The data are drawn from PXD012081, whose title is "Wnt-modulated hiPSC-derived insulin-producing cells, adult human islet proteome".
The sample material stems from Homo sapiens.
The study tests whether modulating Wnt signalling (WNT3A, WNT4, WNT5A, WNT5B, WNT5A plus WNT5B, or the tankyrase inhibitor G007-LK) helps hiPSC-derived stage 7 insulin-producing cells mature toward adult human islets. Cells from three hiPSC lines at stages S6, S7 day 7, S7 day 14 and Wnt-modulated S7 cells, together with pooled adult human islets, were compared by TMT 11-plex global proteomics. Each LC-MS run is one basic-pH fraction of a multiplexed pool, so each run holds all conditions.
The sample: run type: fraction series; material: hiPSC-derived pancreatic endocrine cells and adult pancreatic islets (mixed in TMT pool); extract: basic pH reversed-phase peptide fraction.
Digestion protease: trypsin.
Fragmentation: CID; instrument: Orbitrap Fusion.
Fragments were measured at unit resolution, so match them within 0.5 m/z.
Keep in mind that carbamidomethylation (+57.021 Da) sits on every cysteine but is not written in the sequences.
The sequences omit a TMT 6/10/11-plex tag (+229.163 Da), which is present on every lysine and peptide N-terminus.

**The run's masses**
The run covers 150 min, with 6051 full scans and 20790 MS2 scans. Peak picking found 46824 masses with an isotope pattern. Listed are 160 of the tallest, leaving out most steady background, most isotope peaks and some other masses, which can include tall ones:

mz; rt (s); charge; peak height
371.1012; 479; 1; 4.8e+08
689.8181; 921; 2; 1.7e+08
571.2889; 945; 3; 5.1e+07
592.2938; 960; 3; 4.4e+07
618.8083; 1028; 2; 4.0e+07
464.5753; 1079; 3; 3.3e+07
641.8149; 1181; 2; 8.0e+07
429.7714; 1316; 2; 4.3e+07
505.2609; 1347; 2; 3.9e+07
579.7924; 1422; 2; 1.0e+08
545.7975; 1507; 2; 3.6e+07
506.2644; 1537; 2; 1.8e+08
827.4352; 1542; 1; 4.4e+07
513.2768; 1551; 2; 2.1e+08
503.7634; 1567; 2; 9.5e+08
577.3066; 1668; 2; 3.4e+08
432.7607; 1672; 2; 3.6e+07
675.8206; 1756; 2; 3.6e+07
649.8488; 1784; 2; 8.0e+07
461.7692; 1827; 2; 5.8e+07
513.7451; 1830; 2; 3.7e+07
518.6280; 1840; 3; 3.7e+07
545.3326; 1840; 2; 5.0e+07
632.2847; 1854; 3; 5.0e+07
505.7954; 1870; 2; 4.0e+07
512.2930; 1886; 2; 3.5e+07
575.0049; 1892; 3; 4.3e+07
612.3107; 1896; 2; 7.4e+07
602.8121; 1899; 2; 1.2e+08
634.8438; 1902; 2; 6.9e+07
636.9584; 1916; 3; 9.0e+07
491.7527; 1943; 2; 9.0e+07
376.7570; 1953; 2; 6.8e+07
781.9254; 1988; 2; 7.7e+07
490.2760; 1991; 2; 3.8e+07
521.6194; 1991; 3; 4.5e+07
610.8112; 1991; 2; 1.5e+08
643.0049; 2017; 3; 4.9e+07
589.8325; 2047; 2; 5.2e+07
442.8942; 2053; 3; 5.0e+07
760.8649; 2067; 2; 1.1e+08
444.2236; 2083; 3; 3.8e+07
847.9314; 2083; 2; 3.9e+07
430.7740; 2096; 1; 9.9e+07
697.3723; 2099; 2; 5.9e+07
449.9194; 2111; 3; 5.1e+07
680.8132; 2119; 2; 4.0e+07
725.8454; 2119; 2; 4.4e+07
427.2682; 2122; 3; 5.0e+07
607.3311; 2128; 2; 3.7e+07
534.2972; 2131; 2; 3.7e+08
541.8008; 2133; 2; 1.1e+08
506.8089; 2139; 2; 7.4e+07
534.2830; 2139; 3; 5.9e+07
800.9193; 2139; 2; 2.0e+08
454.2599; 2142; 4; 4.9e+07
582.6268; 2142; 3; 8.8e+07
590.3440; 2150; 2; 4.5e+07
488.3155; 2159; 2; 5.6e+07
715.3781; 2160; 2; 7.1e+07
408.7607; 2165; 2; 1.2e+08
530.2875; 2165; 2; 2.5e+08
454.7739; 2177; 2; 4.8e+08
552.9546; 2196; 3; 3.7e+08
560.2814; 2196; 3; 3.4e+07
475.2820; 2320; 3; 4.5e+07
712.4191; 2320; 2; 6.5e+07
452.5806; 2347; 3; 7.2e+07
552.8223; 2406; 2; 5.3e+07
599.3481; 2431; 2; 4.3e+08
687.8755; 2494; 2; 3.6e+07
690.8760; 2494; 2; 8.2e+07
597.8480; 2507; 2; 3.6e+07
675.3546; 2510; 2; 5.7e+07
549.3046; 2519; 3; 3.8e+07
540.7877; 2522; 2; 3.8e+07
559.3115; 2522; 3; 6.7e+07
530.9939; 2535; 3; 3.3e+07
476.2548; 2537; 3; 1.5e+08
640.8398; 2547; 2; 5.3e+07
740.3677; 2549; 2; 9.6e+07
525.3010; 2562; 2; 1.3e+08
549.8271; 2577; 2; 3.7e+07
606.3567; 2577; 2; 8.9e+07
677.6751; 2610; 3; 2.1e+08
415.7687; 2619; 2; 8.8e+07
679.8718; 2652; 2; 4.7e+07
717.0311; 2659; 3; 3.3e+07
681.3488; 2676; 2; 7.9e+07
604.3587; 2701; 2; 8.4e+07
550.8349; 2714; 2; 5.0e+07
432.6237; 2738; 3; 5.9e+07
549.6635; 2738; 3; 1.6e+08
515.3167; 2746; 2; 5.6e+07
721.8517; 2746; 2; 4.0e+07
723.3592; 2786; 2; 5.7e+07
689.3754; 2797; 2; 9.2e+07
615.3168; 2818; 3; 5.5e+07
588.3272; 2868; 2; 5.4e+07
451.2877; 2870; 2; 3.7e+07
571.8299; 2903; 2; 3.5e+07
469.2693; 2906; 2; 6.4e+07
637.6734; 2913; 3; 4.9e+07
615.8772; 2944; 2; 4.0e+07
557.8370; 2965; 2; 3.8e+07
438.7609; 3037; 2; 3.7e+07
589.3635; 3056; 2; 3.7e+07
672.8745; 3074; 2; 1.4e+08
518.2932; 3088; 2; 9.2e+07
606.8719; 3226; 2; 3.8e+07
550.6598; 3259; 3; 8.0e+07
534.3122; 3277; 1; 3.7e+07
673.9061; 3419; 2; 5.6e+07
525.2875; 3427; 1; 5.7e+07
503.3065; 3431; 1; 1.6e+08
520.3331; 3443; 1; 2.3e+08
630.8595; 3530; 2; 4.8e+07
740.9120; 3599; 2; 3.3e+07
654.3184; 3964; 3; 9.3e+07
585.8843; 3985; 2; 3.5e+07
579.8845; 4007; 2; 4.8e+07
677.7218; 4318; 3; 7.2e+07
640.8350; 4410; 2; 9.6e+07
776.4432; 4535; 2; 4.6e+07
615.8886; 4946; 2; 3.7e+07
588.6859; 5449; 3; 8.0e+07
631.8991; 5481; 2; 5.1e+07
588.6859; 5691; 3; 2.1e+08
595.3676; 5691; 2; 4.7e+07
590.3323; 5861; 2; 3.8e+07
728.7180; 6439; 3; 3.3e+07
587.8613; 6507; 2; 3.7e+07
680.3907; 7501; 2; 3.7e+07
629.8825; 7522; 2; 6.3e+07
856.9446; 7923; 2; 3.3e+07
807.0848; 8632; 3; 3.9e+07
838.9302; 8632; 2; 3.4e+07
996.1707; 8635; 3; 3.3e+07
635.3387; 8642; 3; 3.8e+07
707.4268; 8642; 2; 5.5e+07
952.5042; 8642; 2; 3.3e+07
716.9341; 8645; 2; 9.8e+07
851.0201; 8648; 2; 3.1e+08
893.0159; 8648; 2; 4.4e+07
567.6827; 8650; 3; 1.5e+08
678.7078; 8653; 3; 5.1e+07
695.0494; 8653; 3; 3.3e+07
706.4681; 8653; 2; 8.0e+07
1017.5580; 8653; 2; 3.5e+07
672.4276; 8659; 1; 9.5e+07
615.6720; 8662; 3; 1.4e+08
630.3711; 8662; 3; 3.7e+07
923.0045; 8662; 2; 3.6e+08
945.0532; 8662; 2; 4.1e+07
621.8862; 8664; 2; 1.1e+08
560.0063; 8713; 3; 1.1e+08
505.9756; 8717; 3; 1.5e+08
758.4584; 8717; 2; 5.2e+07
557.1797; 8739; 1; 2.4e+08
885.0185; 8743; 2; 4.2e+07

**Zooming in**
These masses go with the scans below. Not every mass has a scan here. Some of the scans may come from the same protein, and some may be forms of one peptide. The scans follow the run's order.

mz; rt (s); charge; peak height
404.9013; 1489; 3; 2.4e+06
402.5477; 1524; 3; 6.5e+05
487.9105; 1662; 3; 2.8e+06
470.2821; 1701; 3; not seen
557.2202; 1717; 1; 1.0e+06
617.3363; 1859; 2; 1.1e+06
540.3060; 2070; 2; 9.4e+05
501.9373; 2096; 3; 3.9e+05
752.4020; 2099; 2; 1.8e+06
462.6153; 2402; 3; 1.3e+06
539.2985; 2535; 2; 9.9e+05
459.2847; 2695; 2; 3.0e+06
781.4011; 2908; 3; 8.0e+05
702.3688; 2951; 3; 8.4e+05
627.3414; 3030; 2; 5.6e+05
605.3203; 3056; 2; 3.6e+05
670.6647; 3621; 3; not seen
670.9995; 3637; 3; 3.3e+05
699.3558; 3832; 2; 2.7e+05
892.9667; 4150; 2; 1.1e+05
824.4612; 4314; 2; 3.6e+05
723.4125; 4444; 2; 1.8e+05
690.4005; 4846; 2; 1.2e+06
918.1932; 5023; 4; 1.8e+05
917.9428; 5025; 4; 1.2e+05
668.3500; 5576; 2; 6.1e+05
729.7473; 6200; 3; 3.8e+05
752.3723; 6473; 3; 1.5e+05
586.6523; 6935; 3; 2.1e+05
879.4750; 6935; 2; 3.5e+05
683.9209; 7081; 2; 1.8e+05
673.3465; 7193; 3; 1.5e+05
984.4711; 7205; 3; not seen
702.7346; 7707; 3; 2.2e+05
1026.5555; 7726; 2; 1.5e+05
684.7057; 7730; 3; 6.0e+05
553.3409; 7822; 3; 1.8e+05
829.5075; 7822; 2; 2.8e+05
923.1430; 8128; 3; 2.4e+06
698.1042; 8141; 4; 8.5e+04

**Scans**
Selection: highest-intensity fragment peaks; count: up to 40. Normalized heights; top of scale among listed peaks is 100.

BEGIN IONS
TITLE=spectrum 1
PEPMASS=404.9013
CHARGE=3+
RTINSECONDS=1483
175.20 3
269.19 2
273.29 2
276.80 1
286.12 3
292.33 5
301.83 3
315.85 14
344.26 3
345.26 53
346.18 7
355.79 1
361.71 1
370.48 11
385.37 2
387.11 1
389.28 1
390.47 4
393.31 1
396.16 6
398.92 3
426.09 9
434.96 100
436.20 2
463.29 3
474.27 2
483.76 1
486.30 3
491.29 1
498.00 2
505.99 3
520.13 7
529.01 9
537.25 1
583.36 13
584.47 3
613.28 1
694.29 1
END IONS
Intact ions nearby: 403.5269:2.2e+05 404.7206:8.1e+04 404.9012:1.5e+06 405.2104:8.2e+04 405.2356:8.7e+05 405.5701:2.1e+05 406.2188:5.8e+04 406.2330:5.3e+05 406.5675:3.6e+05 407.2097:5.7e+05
Fragment matches: 175.20 (y1 +R), 486.30 (y4 +PTL), 583.36 (y5 +P), 292.33 (y5++), 370.48 (y6++ +R), 434.96 (y7++ +E), 345.26 (b1 +D), 474.27 (b2 +E), 315.85 (b3++ +R), 463.29 (b6++ +PPT), 426.09 (y7-H2O++ or y7-NH3++), 584.47 (y5 iso1)
Candidate: DERPPTLR
ID confidence: near certain

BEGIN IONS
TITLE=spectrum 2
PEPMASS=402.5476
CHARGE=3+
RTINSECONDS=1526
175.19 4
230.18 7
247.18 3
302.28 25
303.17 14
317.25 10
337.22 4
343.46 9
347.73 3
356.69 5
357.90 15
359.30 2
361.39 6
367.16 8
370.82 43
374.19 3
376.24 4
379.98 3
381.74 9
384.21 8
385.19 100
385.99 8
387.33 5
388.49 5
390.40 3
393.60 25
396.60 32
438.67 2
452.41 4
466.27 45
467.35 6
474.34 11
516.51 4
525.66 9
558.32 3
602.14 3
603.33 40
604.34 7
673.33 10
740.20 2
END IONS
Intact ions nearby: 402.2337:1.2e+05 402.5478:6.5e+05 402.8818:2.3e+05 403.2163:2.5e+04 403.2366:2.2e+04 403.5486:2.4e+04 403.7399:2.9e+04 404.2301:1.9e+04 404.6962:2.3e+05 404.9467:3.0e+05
Fragment matches: 175.19 (y1 +R), 303.17 (y2 +Q), 466.27 (y3 +Y), 302.28 (y4++ +H), 474.34 (b2 +ML), 370.82 (b4++ +EH), 452.41 (b5++ +Y), 516.51 (b6++ +Q), 357.90 (y5-H2O++), 603.33 (y4 or b3), 396.60 (parent-H2O+++), 467.35 (y3 iso1)
Candidate: MLEHYQR
ID confidence: near certain

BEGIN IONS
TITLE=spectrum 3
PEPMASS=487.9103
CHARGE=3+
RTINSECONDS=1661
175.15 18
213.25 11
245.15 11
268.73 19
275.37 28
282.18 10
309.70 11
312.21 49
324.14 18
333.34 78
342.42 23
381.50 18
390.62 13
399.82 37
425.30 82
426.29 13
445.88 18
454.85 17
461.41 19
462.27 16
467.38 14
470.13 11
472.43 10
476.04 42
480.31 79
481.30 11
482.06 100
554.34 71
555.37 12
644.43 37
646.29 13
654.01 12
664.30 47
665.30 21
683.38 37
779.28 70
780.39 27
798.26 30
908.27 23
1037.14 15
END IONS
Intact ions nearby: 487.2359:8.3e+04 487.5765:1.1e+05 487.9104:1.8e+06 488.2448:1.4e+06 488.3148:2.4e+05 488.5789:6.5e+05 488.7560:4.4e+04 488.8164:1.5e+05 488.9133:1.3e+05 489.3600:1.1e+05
Fragment matches: 175.15 (y1 +R), 312.21 (y2 +H), 425.30 (y3 +L), 213.25 (y3++), 554.34 (y4 +E), 683.38 (y5 +E), 342.42 (y5++), 798.26 (y6 +D), 399.82 (y6++), 480.31 (b2 +YS), 664.30 (b4 +PS), 779.28 (b5 +D), 454.85 (b6++ +E), 644.43 (b9++ +ELH), 646.29 (b4-H2O), 381.50 (b5-H2O++), 445.88 (b6-H2O++), 390.62 (b5++ or y6-H2O++), 482.06 (parent-H2O+++), 426.29 (y3 iso1), 481.30 (b2 iso1), 555.37 (y4 iso1), 665.30 (b4 iso1), 780.39 (b5 iso1)
Candidate: YSPSDEELHR
ID confidence: near certain

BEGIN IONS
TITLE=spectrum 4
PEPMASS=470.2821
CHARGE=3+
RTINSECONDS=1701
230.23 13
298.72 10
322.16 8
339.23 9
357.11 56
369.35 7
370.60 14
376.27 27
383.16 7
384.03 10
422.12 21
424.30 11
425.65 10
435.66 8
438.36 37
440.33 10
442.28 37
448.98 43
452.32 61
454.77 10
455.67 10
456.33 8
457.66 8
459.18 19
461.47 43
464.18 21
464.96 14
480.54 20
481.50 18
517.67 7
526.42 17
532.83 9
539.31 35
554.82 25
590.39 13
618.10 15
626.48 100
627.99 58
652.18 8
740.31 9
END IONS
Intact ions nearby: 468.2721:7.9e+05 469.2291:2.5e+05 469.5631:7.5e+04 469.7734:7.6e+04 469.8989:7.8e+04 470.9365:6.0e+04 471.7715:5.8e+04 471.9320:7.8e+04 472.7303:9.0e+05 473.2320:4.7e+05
Fragment matches: 376.27 (y1 +K), 539.31 (y2 +Y), 454.77 (y5++ +QQL), 532.83 (y6++ +R), 435.66 (b5++), 517.67 (b6++ +Y)
Candidate: DRQQLYK
ID confidence: very likely

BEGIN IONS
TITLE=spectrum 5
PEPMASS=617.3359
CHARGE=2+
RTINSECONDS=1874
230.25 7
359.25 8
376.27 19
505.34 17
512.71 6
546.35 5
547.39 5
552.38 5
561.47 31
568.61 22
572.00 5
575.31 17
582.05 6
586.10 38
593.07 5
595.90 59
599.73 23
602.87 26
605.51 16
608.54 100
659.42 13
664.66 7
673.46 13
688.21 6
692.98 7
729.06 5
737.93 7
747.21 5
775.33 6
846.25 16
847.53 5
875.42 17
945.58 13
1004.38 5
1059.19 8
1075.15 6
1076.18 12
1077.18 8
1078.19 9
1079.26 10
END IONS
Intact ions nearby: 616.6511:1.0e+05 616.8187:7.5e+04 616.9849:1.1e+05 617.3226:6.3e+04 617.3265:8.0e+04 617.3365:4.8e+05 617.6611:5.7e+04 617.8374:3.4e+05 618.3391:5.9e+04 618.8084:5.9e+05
Fragment matches: 230.25 (y4++), 546.35 (y5 +S), 659.42 (y6 +L), 875.42 (y8 +SE), 359.25 (b1 +E), 575.31 (b3 +SE), 688.21 (b4 +L), 775.33 (b5 +S), 846.25 (b6 +A), 945.58 (b7 +V), 547.39 (a3), 608.54 (parent-H2O++)
Candidate: ESELSAVNR
ID confidence: near certain

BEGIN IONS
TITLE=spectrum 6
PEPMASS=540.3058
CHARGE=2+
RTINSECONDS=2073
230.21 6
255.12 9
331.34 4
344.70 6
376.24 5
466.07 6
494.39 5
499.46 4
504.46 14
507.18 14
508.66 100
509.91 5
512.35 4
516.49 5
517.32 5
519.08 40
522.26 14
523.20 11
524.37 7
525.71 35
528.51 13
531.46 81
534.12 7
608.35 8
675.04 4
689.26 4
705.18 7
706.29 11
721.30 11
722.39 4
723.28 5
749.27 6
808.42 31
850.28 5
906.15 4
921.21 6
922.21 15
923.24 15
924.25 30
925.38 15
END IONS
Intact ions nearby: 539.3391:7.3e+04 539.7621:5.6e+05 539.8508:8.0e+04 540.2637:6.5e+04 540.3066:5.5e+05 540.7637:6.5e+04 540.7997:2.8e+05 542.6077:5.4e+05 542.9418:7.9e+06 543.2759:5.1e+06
Fragment matches: 749.27 (y6), 331.34 (b1 +T), 494.39 (b2 +Y), 608.35 (b3 +N), 721.30 (b4 +L), 808.42 (b5 +S), 255.12 (y2-NH3), 531.46 (parent-H2O++), 722.39 (b4 iso1)
Candidate: TYNLSPR
ID confidence: near certain

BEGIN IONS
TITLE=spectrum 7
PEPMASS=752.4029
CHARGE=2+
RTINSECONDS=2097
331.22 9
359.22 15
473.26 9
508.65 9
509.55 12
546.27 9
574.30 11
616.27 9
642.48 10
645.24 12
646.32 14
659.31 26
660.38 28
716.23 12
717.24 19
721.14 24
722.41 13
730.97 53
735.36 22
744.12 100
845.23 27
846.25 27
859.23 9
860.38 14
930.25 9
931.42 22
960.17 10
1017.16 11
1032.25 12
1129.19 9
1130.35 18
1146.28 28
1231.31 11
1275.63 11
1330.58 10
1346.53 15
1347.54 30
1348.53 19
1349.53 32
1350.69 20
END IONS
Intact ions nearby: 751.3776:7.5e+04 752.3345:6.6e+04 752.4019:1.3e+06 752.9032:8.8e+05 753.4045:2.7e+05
Fragment matches: 659.31 (y6), 859.23 (y8 +AE), 930.25 (y9 +A), 359.22 (b1 +E), 473.26 (b2 +N), 574.30 (b3 +T), 645.24 (b4 +A), 716.23 (b5 +A), 845.23 (b6 +E), 331.22 (a1), 546.27 (a3), 931.42 (a7), 744.12 (parent-NH3++)
Candidate: ENTAAENGLTVR
ID confidence: near certain

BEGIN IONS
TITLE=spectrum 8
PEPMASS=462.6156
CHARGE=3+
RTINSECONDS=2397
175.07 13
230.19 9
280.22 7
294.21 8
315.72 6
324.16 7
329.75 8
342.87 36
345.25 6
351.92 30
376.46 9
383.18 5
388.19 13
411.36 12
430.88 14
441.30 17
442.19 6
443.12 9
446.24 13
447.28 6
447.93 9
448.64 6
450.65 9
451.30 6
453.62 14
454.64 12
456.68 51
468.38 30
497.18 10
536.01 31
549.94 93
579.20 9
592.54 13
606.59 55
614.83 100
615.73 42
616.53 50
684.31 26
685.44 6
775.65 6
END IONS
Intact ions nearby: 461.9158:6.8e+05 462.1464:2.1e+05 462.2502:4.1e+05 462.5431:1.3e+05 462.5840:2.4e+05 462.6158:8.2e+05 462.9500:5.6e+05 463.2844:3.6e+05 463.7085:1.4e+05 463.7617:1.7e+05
Fragment matches: 175.07 (y1 +R), 451.30 (y3 +YI), 294.21 (b1++ +K), 329.75 (b2++ +A), 411.36 (b3++ +Y), 468.38 (b4++ +N), 549.94 (b5++ +Y), 606.59 (b6++ +I), 456.68 (parent-H2O+++)
Candidate: KAYNYIR
ID confidence: near certain

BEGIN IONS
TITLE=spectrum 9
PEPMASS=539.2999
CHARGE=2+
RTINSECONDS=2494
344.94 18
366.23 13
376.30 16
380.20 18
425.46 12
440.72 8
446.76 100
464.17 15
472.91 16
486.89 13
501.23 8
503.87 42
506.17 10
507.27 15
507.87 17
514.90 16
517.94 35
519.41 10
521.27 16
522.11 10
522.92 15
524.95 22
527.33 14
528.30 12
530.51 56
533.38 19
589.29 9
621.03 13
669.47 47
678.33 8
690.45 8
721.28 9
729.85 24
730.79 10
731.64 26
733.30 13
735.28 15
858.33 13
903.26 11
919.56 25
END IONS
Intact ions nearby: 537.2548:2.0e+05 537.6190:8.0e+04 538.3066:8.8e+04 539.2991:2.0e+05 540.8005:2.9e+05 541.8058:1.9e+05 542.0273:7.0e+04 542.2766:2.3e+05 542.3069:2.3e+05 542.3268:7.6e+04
Fragment matches: 486.89 (y5), 733.30 (y7 +VF), 344.94 (b1 +D), 678.33 (b4 +VFS), 735.28 (b5 +G), 903.26 (b7 +PA), 530.51 (parent-H2O++)
Candidate: DVFSGPAR
ID confidence: toss-up

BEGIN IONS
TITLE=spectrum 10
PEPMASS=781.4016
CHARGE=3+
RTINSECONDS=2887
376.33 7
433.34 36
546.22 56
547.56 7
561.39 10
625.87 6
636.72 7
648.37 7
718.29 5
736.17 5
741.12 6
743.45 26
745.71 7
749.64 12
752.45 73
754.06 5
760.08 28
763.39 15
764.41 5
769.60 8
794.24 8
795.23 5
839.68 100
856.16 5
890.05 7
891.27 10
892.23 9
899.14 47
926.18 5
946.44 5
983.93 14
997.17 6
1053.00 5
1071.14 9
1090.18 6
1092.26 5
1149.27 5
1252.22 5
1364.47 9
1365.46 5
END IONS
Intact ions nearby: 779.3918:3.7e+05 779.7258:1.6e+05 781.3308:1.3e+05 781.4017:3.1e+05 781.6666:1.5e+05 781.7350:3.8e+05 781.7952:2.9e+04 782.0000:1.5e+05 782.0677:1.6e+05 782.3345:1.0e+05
Fragment matches: 376.33 (y1 +K), 433.34 (y2 +G), 561.39 (y3 +Q), 648.37 (y4 +S), 763.39 (y5 +D), 752.45 (y12++), 899.14 (y15++ +PPV), 546.22 (b3 +TSQ), 625.87 (b10++), 891.27 (b15++), 983.93 (b17++ +QG), 743.45 (y12-H2O++), 890.05 (y15-H2O++), 946.44 (b16-H2O++), 764.41 (y5 iso1)
Candidate: TSQPPVPQGEAEEDSQGK
ID confidence: near certain

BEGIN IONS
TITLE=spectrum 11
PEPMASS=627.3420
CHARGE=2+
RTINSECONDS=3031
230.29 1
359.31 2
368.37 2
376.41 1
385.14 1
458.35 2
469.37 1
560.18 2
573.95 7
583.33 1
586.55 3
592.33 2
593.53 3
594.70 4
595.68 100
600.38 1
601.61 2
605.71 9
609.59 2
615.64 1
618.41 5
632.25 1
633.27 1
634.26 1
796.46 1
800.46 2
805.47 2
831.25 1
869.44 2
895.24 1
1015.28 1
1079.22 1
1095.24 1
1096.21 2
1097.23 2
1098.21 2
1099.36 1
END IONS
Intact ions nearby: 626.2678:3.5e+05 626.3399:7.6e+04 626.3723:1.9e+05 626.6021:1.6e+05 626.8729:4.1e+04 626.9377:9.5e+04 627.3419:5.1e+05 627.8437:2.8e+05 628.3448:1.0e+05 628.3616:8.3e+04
Fragment matches: 593.53 (a3), 618.41 (parent-H2O++)
Candidate: EVYM[+15.9949]TPLR
ID confidence: very likely

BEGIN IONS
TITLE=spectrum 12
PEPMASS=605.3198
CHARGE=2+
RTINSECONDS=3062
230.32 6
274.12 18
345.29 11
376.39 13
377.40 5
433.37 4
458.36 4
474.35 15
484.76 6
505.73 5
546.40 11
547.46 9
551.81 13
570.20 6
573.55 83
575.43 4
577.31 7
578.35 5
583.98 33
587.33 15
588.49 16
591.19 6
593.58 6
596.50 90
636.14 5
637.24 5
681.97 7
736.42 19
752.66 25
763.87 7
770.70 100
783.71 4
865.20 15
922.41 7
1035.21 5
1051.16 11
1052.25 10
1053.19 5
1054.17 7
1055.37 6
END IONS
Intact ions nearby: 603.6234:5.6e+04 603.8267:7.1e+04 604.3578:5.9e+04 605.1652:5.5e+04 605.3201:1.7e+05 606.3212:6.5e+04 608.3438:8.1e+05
Fragment matches: 637.24 (y5), 736.42 (y6 +V), 474.35 (b2 +ED), 573.55 (b3 +V), 922.41 (b6 +DYA), 596.50 (parent-H2O++)
Candidate: EDVDYAIR
ID confidence: very likely

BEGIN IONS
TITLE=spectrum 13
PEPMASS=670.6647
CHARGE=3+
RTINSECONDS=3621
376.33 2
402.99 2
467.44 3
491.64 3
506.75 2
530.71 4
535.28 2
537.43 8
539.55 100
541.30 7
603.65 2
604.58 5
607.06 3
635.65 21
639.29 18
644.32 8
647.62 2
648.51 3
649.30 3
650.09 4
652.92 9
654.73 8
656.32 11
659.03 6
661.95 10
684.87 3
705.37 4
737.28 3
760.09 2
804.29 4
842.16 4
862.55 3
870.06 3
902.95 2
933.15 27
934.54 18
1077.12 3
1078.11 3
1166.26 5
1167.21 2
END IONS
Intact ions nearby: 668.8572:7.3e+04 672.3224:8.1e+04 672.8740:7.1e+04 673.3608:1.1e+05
Fragment matches: 537.43 (y5), 539.55 (y11++), 705.37 (b4), 804.29 (b5 +V), 933.15 (b6 +E), 737.28 (b12++), 870.06 (b15++ +PPA), 644.32 (y13-H2O++)
Candidate: VSCEVEPPGSSDPPAPR
ID confidence: very likely

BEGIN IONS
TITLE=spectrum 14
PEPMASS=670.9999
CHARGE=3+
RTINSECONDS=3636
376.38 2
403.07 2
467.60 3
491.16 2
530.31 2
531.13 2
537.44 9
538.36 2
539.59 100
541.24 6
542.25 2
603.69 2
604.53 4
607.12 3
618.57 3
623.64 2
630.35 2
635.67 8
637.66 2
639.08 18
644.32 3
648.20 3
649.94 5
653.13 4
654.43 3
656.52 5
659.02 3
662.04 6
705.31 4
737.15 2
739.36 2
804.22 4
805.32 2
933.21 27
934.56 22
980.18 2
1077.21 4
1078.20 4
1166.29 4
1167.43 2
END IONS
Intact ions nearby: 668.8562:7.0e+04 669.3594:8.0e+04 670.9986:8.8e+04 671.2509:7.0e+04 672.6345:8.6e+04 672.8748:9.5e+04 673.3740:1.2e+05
Fragment matches: 537.44 (y5), 1077.21 (y11), 539.59 (y11++), 653.13 (y13++ +VE), 705.31 (b4), 804.22 (b5 +V), 933.21 (b6 +E), 644.32 (y13-H2O++), 538.36 (y5 iso1), 805.32 (b5 iso1)
Candidate: VSCEVEPPGSSDPPAPR isolated at M+1
ID confidence: very likely

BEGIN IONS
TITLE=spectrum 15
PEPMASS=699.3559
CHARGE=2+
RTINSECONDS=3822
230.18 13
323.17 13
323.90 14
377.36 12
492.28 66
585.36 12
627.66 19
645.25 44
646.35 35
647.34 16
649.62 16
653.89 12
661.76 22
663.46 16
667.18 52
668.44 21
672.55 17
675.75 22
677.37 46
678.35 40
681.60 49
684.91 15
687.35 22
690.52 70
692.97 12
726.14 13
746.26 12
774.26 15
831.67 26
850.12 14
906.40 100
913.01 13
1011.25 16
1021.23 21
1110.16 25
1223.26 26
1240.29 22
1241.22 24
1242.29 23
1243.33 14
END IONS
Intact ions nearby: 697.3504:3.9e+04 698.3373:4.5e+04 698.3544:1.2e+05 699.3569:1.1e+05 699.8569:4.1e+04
Fragment matches: 746.26 (y8), 906.40 (y9 +C), 1021.23 (y10 +D), 492.28 (b2 +FD), 1011.25 (b8), 1110.16 (b9 +V), 1223.26 (b10 +L), 690.52 (parent-H2O++)
Candidate: FDCGSGTGVLR
ID confidence: near certain

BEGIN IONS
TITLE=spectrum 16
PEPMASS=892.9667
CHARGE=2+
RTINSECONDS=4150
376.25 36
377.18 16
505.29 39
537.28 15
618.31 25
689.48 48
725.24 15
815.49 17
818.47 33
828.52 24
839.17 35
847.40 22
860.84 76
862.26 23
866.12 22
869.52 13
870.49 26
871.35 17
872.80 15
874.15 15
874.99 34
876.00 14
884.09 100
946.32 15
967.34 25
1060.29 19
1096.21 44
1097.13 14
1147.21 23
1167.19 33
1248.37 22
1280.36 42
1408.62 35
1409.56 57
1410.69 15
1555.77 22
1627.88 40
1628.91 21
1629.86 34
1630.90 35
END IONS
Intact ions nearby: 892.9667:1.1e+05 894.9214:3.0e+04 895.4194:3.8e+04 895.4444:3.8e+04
Fragment matches: 376.25 (y1 +K), 505.29 (y2 +E), 618.31 (y3 +I), 689.48 (y4 +A), 818.47 (y5 +E), 946.32 (y6 +Q), 1060.29 (y7 +N), 1248.37 (y9 +TS), 1408.62 (y10 +C), 537.28 (b2 +FC), 725.24 (b4 +TS), 839.17 (b5 +N), 967.34 (b6 +Q), 1096.21 (b7 +E), 1167.19 (b8 +A), 1280.36 (b9 +I), 1409.56 (b10 +E), 884.09 (parent-H2O++), 1097.13 (b7 iso1), 1410.69 (b10 iso1)
Candidate: FCTSNQEAIEK
ID confidence: near certain

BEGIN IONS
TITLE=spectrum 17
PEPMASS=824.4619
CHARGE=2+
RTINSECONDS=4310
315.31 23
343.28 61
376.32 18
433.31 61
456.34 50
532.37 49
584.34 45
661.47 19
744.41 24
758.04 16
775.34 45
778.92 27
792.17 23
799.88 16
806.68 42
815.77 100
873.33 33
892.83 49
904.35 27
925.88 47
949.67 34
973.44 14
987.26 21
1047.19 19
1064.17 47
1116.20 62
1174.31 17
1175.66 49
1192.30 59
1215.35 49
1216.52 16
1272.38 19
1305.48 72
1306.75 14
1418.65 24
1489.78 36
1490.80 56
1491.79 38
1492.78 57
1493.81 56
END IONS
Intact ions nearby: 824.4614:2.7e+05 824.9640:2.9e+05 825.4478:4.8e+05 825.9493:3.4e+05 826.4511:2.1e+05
Fragment matches: 376.32 (y1 +K), 433.31 (y2 +G), 532.37 (y3 +V), 661.47 (y4 +E), 775.34 (y5 +N), 904.35 (y6 +E), 1064.17 (y7 +C), 1192.30 (y8 +Q), 1305.48 (y9 +I), 343.28 (b1 +L), 456.34 (b2 +I), 584.34 (b3 +Q), 744.41 (b4 +C), 873.33 (b5 +E), 987.26 (b6 +N), 1116.20 (b7 +E), 1215.35 (b8 +V), 1272.38 (b9 +G), 1174.31 (y8-H2O), 315.31 (a1), 815.77 (parent-H2O++), 1216.52 (b8 iso1)
Candidate: LIQCENEVGK
ID confidence: near certain

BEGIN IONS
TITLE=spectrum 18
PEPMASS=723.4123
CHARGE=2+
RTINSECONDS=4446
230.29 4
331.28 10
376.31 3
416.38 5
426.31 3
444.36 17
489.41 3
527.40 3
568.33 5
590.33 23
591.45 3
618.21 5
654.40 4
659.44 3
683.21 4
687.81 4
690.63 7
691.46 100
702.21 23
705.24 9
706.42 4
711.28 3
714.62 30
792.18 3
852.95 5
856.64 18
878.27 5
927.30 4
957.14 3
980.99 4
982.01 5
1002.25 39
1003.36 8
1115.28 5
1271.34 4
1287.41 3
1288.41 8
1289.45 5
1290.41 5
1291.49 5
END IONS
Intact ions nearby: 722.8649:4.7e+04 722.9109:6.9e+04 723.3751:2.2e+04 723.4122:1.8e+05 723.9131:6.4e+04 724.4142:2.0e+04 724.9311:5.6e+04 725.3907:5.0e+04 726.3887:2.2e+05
Fragment matches: 590.33 (y5), 705.24 (y6 +D), 1002.25 (y9 +PLS), 331.28 (b1 +T), 444.36 (b2 +I), 654.40 (b4 +PL), 856.64 (b6 +SD), 426.31 (b2-H2O), 416.38 (a2), 714.62 (parent-H2O++), 591.45 (y5 iso1), 706.42 (y6 iso1), 1003.36 (y9 iso1)
Candidate: TIPLSDNTISR
ID confidence: near certain

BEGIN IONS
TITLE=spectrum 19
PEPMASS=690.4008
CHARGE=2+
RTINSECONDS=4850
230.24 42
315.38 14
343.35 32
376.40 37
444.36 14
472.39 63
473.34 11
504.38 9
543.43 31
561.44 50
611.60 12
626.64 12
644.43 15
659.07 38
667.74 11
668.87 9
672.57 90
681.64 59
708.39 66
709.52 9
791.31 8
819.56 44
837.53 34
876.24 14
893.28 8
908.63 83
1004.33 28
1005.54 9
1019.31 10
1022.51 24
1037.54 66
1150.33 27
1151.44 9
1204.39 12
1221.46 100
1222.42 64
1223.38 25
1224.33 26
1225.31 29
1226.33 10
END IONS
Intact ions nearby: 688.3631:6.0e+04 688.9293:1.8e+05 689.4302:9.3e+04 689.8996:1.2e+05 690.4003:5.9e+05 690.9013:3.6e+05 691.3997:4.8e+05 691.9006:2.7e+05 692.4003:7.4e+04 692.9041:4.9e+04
Fragment matches: 376.40 (y1 +K), 504.38 (y2 +Q), 561.44 (y3 +G), 708.39 (y4 +F), 837.53 (y5 +E), 908.63 (y6 +A), 1037.54 (y7 +E), 343.35 (b1 +L), 472.39 (b2 +E), 543.43 (b3 +A), 672.57 (b4 +E), 819.56 (b5 +F), 315.38 (a1), 444.36 (a2), 644.43 (a4), 681.64 (parent-H2O++), 473.34 (b2 iso1), 709.52 (y4 iso1)
Candidate: LEAEFGQK
ID confidence: near certain

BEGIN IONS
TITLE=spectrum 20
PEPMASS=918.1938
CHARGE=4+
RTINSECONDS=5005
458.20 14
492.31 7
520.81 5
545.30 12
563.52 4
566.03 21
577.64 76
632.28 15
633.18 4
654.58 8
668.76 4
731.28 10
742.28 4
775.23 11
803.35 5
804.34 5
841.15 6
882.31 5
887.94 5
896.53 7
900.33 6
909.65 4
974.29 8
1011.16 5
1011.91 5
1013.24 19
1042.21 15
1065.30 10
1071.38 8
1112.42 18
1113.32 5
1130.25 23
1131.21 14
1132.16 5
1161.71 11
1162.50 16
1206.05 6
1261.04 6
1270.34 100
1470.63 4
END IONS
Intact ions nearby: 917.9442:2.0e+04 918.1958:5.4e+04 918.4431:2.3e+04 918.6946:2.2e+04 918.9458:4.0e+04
Fragment matches: 458.20 (y4), 545.30 (y5 +S), 632.28 (y6 +S), 731.28 (y7 +V), 1130.25 (y12), 566.03 (y12++), 492.31 (b8++), 520.81 (b9++ +G), 577.64 (b10++ +L), 654.58 (b12++ +PG), 803.35 (b16++), 1162.50 (b23++), 1270.34 (b25++ +SE), 1261.04 (b25-H2O++), 633.18 (y6 iso1), 1131.21 (y12 iso1)
Candidate: SAGRPDAVGLPGPGGSEDTASDVSEPSGSAVSSPGER isolated at M+1
ID confidence: very likely

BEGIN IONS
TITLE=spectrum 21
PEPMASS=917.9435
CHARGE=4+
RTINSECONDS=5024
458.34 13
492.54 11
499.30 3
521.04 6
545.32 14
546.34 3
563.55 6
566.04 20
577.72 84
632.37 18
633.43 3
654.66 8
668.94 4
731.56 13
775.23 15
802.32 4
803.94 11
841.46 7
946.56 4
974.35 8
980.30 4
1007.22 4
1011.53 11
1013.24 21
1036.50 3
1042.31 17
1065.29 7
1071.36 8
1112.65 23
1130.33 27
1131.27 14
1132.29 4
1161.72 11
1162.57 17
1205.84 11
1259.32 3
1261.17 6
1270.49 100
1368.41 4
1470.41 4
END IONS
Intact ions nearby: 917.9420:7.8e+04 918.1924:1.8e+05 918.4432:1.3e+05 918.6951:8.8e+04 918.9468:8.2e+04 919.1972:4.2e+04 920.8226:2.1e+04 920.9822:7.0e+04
Fragment matches: 458.34 (y4), 545.32 (y5 +S), 632.37 (y6 +S), 802.32 (y8 +AV), 946.56 (y10 +GS), 566.04 (y12++ +PS), 492.54 (b8++), 521.04 (b9++ +G), 577.72 (b10++ +L), 654.66 (b12++ +PG), 1011.53 (b20++), 1162.57 (b23++ +SDV), 1205.84 (b24++ +S), 1270.49 (b25++ +E), 1261.17 (b25-H2O++), 731.56 (b14++ or y7), 1112.65 (b22++ or y12-H2O), 546.34 (y5 iso1), 633.43 (y6 iso1)
Candidate: SAGRPDAVGLPGPGGSEDTASDVSEPSGSAVSSPGER
ID confidence: very likely

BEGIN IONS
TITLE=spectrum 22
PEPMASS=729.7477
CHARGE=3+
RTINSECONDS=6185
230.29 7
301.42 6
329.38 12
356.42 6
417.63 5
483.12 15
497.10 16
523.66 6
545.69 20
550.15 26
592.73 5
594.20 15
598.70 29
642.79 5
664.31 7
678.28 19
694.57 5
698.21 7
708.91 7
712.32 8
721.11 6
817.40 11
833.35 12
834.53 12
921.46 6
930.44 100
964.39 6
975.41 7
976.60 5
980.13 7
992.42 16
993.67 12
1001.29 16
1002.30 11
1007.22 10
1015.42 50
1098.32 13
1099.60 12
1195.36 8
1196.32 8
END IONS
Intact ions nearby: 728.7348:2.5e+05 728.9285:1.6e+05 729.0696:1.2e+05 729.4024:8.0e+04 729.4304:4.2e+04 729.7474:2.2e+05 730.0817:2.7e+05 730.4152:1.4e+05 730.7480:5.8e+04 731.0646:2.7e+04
Fragment matches: 833.35 (y7), 1001.29 (y9 +PA), 1098.32 (y10 +P), 550.15 (y10++), 1195.36 (y11 +P), 598.70 (y11++), 817.40 (y15++), 930.44 (y17++ +PE), 992.42 (b7), 497.10 (b7++), 545.69 (b8++ +P), 594.20 (b9++ +P), 678.28 (b11++ +PA), 1007.22 (b17++), 975.41 (b7-NH3), 964.39 (a7), 976.60 (b7-NH3 iso1), 1002.30 (y9 iso1), 1196.32 (y11 iso1)
Candidate: VPERAPLPPPAPSQFQAR
ID confidence: near certain

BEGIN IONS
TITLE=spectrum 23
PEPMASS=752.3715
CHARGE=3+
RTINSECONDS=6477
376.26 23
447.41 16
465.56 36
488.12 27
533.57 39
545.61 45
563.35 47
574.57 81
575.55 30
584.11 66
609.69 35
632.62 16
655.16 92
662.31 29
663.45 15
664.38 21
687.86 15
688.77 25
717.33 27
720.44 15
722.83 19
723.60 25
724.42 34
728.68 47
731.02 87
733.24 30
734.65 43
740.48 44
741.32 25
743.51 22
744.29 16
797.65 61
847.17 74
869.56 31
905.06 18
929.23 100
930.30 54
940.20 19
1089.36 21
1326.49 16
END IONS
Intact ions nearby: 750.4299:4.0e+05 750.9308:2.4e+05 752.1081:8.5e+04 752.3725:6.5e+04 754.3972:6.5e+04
Fragment matches: 563.35 (y5), 662.31 (y6 +V), 733.24 (y7 +A), 929.23 (y9 +PV), 465.56 (y9++), 1089.36 (y10 +C), 545.61 (y10++), 584.11 (b9++), 1326.49 (b10 +C), 797.65 (b13++ +PVA), 847.17 (b14++ +V), 940.20 (b16++ +DA), 740.48 (b6-H2O or y13-H2O++), 663.45 (y6 iso1), 930.30 (y9 iso1)
Candidate: VSSAPSCFTCPVAVDATTR
ID confidence: very likely

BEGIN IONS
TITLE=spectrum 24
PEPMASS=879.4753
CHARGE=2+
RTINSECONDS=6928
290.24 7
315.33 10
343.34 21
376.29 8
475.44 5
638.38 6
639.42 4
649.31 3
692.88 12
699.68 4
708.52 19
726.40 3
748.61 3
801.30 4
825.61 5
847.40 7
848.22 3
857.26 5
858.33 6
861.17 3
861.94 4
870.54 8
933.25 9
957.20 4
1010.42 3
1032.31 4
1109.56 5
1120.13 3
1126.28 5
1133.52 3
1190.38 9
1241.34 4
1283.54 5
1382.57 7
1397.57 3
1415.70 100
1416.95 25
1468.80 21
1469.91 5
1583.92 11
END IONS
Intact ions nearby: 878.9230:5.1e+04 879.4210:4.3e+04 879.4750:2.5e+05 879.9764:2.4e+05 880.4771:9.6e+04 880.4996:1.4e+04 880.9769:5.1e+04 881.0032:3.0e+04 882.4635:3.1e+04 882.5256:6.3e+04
Fragment matches: 290.24 (y2 +DR), 649.31 (y5 +MLD), 748.61 (y6 +V), 933.25 (y8 +GQ), 1133.52 (y10 +TV), 1190.38 (y11 +G), 1415.70 (y13 +PQ), 343.34 (b1 +I), 726.40 (b5), 825.61 (b6 +V), 1010.42 (b8 +GQ), 1109.56 (b9 +V), 1468.80 (b12 +MLD), 1583.92 (b13 +D), 858.33 (y7-H2O), 1397.57 (y13-H2O), 315.33 (a1), 708.52 (b5-H2O or y13++), 870.54 (parent-H2O++), 1469.91 (b12 iso1)
Candidate: IPQGTVGQVMLDDR
ID confidence: near certain

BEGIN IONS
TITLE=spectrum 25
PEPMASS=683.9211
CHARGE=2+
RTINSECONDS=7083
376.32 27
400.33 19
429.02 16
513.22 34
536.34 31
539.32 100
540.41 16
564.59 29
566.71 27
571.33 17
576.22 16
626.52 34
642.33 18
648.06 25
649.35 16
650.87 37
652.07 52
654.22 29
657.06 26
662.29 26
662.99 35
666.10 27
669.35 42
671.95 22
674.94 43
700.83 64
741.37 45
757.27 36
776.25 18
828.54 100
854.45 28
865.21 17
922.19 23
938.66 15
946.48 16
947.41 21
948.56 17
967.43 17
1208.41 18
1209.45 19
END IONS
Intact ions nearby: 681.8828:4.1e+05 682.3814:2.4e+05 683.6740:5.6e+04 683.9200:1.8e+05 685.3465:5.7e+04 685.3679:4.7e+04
Fragment matches: 376.32 (y1 +K), 539.32 (y2 +Y), 654.22 (y3 +D), 741.37 (y4 +S), 854.45 (y5 +L), 967.43 (y6 +L), 400.33 (b2 +GL), 513.22 (b3 +L), 626.52 (b4 +L), 828.54 (b6 +SD), 674.94 (parent-H2O++), 540.41 (y2 iso1)
Candidate: GLLLSDYK
ID confidence: near certain

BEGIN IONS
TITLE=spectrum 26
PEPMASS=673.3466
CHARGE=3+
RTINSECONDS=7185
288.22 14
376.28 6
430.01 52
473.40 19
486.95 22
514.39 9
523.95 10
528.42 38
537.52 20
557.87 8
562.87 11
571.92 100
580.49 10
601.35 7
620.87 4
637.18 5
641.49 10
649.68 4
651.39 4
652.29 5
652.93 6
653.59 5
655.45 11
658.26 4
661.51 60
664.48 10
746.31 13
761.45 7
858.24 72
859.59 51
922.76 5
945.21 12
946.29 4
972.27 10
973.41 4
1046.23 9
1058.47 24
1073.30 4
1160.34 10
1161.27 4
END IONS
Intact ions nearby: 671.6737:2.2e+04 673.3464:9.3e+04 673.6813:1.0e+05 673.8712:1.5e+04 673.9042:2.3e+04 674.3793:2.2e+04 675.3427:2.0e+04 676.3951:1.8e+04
Fragment matches: 288.22 (y2 +IR), 514.39 (y4 +PE), 601.35 (y5 +S), 761.45 (y6 +C), 858.24 (y7 +P), 430.01 (y7++), 945.21 (y8 +S), 473.40 (y8++), 1046.23 (y9 +T), 523.95 (y9++), 637.18 (y11++ +IL), 746.31 (b4), 859.59 (b5 +I), 972.27 (b6 +L), 486.95 (b6++), 1073.30 (b7 +T), 537.52 (b7++), 1160.34 (b8 +S), 528.42 (b7-H2O++), 571.92 (b8-H2O++), 580.49 (y10++ or b8++), 946.29 (y8 iso1), 973.41 (b6 iso1), 1161.27 (b8 iso1)
Candidate: ICNEILTSPCSPEIR
ID confidence: near certain

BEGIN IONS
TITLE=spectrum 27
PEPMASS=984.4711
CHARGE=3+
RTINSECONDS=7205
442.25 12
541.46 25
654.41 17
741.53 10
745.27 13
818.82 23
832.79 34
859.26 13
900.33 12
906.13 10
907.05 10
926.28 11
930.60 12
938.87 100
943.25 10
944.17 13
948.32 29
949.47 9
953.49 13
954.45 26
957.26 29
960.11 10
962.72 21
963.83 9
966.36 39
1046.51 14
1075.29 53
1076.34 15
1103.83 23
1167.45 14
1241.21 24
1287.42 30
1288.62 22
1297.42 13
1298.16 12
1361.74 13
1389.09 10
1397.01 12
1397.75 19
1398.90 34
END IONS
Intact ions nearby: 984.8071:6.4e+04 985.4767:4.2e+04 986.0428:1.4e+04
Fragment matches: 745.27 (y6), 859.26 (y7 +N), 1075.29 (y9 +SE), 1287.42 (y11 +PD), 1167.45 (y19++), 1241.21 (y20++ +F), 1297.42 (y21++ +I), 832.79 (b11++), 938.87 (b13++ +PD), 1103.83 (b16++ +SEN), 1389.09 (b21++), 1076.34 (y9 iso1), 1288.62 (y11 iso1)
Candidate: QIFCQACLREEPDSENPCLISR
ID confidence: very likely

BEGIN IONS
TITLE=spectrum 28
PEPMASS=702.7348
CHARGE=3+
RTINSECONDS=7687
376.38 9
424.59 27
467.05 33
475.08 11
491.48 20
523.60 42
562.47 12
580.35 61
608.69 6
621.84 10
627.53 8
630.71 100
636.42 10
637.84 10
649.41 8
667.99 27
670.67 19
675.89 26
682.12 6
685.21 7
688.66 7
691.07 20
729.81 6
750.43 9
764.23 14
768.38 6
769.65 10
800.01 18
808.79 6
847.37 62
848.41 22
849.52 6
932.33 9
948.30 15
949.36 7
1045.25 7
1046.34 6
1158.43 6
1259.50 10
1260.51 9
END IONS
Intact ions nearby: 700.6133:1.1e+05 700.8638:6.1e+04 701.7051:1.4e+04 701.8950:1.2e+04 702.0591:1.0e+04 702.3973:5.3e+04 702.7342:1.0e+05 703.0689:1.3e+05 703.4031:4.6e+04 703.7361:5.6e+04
Fragment matches: 376.38 (y1 +K), 491.48 (y2 +D), 562.47 (y3 +A), 649.41 (y4 +S), 750.43 (y5 +T), 847.37 (y6 +P), 424.59 (y6++), 948.30 (y7 +T), 475.08 (y7++), 932.33 (b7), 467.05 (b7++), 523.60 (b8++ +L), 1259.50 (b10 +LT), 630.71 (b10++), 729.81 (b12++ +PT), 808.79 (b14++ +SA), 764.23 (b13-H2O++), 848.41 (y6 iso1), 949.36 (y7 iso1), 1260.51 (b10 iso1)
Candidate: M[+15.9949]VLGSQALLTPTSADK
ID confidence: near certain

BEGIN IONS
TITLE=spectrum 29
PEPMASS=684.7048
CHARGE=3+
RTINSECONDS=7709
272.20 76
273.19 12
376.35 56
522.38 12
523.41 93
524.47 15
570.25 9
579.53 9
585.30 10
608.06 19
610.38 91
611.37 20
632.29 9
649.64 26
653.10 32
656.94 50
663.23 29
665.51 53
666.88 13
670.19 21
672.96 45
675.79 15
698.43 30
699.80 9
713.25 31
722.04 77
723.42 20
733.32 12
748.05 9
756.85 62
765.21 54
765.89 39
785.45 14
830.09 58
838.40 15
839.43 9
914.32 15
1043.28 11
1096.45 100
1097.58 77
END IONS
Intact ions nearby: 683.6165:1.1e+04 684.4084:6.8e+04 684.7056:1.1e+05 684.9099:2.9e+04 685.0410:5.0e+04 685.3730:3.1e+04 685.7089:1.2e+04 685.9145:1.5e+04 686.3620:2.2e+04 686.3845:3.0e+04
Fragment matches: 376.35 (y1 +K), 523.41 (y2 +F), 610.38 (y3 +S), 723.42 (y4 +L), 838.40 (y5 +D), 585.30 (b3 +INQ), 698.43 (b4 +L), 785.45 (b5 +S), 522.38 (b7++ +EE), 579.53 (b8++ +N), 608.06 (b9++ +G), 665.51 (b10++ +D), 722.04 (b11++ +L), 765.21 (b12++ +S), 830.09 (b13-H2O++), 570.25 (y8++ or b8-H2O++), 524.47 (y2 iso1), 611.37 (y3 iso1), 839.43 (y5 iso1)
Candidate: INQLSEENGDLSFK
ID confidence: near certain

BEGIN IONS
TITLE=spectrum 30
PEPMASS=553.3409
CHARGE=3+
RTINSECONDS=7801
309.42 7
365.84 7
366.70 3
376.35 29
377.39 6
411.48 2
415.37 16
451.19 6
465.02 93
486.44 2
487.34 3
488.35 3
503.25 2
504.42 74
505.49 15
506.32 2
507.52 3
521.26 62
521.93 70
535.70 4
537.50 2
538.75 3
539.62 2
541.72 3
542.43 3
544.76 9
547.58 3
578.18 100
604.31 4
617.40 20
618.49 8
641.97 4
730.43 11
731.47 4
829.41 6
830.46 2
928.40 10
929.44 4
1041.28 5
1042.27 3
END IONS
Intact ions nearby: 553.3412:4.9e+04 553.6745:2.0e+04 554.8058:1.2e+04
Fragment matches: 376.35 (y1 +K), 504.42 (y2 +Q), 617.40 (y3 +I), 309.42 (y3++), 730.43 (y4 +L), 365.84 (y4++), 604.31 (b3 +ITC), 928.40 (b6 +PQV), 465.02 (b6++), 521.26 (b7++ +L), 578.18 (b8++ +I), 641.97 (b9++ +Q), 487.34 (y2-NH3), 415.37 (y5++ or b5++), 377.39 (y1 iso1), 505.49 (y2 iso1), 618.49 (y3 iso1), 731.47 (y4 iso1), 929.44 (b6 iso1)
Candidate: ITCPQVLIQK
ID confidence: near certain

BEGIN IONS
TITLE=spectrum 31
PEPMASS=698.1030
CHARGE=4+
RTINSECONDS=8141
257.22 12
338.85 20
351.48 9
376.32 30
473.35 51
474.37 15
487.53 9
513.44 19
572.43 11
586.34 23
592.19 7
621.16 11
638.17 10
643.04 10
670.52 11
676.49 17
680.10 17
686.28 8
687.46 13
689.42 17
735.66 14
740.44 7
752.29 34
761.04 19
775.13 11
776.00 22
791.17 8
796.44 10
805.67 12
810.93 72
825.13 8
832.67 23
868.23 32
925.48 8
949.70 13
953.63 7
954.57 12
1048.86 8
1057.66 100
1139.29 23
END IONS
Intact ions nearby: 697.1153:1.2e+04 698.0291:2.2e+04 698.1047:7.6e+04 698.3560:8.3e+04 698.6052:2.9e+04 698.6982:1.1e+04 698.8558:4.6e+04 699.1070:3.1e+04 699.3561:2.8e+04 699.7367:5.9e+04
Fragment matches: 376.32 (y1 +K), 513.44 (y2 +H), 257.22 (y2++), 676.49 (y3 +Y), 338.85 (y3++), 825.13 (y12++), 925.48 (y14++ +SN), 735.66 (y18+++), 586.34 (b3 +EQV), 621.16 (b10++), 1057.66 (b18++), 1139.29 (b19++ +Y), 796.44 (y4-NH3)
Candidate: EQVPSLGSNVACGLAYTDYHK plus a sodium ion in place of a proton (+21.982 Da), site not determined
ID confidence: very likely

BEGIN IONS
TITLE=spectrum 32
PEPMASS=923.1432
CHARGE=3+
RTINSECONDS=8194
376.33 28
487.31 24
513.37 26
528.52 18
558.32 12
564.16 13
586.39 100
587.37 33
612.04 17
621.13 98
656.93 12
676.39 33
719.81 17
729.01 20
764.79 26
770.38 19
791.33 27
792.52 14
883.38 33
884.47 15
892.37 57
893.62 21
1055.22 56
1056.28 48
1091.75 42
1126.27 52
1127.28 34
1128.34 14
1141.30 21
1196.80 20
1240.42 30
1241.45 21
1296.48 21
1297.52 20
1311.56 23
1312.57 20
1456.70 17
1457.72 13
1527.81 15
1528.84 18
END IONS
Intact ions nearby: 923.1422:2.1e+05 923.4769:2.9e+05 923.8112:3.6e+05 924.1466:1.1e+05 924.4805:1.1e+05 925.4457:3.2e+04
Against scan 31, this peptide measures about 21.98 Da lighter. Recurring here: that scan's b3, b10++, y1, y2 and y3.
Fragment matches: 376.33 (y1 +K), 513.37 (y2 +H), 676.39 (y3 +Y), 791.33 (y4 +D), 892.37 (y5 +T), 1055.22 (y6 +Y), 528.52 (y6++), 1126.27 (y7 +A), 1296.48 (y9 +GL), 1456.70 (y10 +C), 729.01 (y10++), 1527.81 (y11 +A), 1091.75 (y18++), 487.31 (b2 +EQ), 586.39 (b3 +V), 770.38 (b5 +PS), 883.38 (b6 +L), 1240.42 (b10), 621.13 (b10++), 1311.56 (b11 +A), 1528.84 (b13 +CG), 1196.80 (b20++), 719.81 (y10-H2O++), 558.32 (a3), 764.79 (b13++ or y11++), 1141.30 (y19++ or b9), 587.37 (b3 iso1), 792.52 (y4 iso1), 884.47 (b6 iso1), 1127.28 (y7 iso1), 1241.45 (b10 iso1), 1297.52 (y9 iso1), 1312.57 (b11 iso1), 1457.72 (y10 iso1)
Candidate: EQVPSLGSNVACGLAYTDYHK
ID confidence: near certain

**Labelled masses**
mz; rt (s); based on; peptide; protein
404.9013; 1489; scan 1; DERPPTLR; CRMP1
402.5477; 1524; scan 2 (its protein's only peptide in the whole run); MLEHYQR; N4BP2 (rests on one peptide)
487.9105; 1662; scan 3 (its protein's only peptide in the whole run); YSPSDEELHR; NR6A1 (rests on one peptide)
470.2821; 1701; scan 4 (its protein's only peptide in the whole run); DRQQLYK; CSTF1 (rests on one peptide)
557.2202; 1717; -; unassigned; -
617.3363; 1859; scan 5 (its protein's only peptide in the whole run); ESELSAVNR; ARHGAP21 (rests on one peptide)
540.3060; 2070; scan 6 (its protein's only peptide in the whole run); TYNLSPR; LDB2 (rests on one peptide)
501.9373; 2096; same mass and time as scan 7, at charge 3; ENTAAENGLTVR; GTF3C1
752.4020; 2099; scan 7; ENTAAENGLTVR; GTF3C1
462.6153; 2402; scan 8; KAYNYIR; GTF3C3
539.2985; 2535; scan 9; DVFSGPAR (uncertain); VWA5B2, if the peptide is right
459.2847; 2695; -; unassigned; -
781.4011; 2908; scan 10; TSQPPVPQGEAEEDSQGK; GTF3C1
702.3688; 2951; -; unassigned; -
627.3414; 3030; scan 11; EVYM[+15.9949]TPLR; NCAPG
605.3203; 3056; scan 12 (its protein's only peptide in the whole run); EDVDYAIR; MMP12 (rests on one peptide)
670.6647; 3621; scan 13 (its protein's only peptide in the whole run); VSCEVEPPGSSDPPAPR; RGL2 (rests on one peptide)
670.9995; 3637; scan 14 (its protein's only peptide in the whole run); VSCEVEPPGSSDPPAPR isolated at M+1; RGL2 (rests on one peptide)
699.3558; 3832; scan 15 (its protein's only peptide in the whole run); FDCGSGTGVLR; EGFLAM (rests on one peptide)
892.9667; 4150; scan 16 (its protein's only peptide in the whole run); FCTSNQEAIEK; REXO1 (rests on one peptide)
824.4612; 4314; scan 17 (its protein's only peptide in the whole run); LIQCENEVGK; SMG7 (rests on one peptide)
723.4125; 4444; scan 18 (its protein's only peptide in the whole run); TIPLSDNTISR; FAM200A (rests on one peptide)
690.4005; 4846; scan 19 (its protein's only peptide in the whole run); LEAEFGQK; SCLY (rests on one peptide)
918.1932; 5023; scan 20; SAGRPDAVGLPGPGGSEDTASDVSEPSGSAVSSPGER isolated at M+1; CRMP1
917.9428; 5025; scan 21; SAGRPDAVGLPGPGGSEDTASDVSEPSGSAVSSPGER; CRMP1
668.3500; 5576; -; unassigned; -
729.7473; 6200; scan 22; VPERAPLPPPAPSQFQAR; VGF
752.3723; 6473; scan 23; VSSAPSCFTCPVAVDATTR; VWA5B2
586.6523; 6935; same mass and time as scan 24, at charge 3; IPQGTVGQVMLDDR; NUP188
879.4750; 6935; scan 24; IPQGTVGQVMLDDR; NUP188
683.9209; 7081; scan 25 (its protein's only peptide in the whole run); GLLLSDYK; RARS2 (rests on one peptide)
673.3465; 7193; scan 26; ICNEILTSPCSPEIR; NCAPG
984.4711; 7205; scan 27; QIFCQACLREEPDSENPCLISR; UBR1
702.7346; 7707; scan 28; M[+15.9949]VLGSQALLTPTSADK; ILVBL
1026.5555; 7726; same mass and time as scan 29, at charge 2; INQLSEENGDLSFK; NUMA1
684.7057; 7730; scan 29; INQLSEENGDLSFK; NUMA1
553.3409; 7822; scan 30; ITCPQVLIQK; UBR1
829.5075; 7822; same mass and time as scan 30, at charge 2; ITCPQVLIQK; UBR1
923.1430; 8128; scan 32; EQVPSLGSNVACGLAYTDYHK; ILVBL
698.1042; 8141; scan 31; EQVPSLGSNVACGLAYTDYHK plus a sodium ion in place of a proton (+21.982 Da), site not determined; ILVBL

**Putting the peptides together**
- Scans 1, 20 and 21: 2 peptides of Isoform LCRMP-1 of Dihydropyrimidinase-related protein 1 (CRMP1, Q14194-2). These scans cover residues 66-110 of its 686 residues.
- Scans 7 and 10: 2 peptides of General transcription factor 3C polypeptide 1 (GTF3C1, Q12789). These scans cover residues 725-742 and 1144-1155 of its 2109 residues.
- Scans 11 and 26: 2 peptides of Condensin complex subunit 3 (NCAPG, Q9BPX3). These scans cover residues 834-848 and 927-934 of its 1015 residues.
- Scans 27 and 30: 2 peptides of E3 ubiquitin-protein ligase UBR1 (UBR1, Q8IWV7). These scans cover residues 333-354 and 1367-1376 of its 1749 residues.
- Scans 28, 31 and 32: 2 peptides of 2-hydroxyacyl-CoA lyase 2 (ILVBL, A1L0T0). These scans cover residues 288-303 and 557-577 of its 632 residues.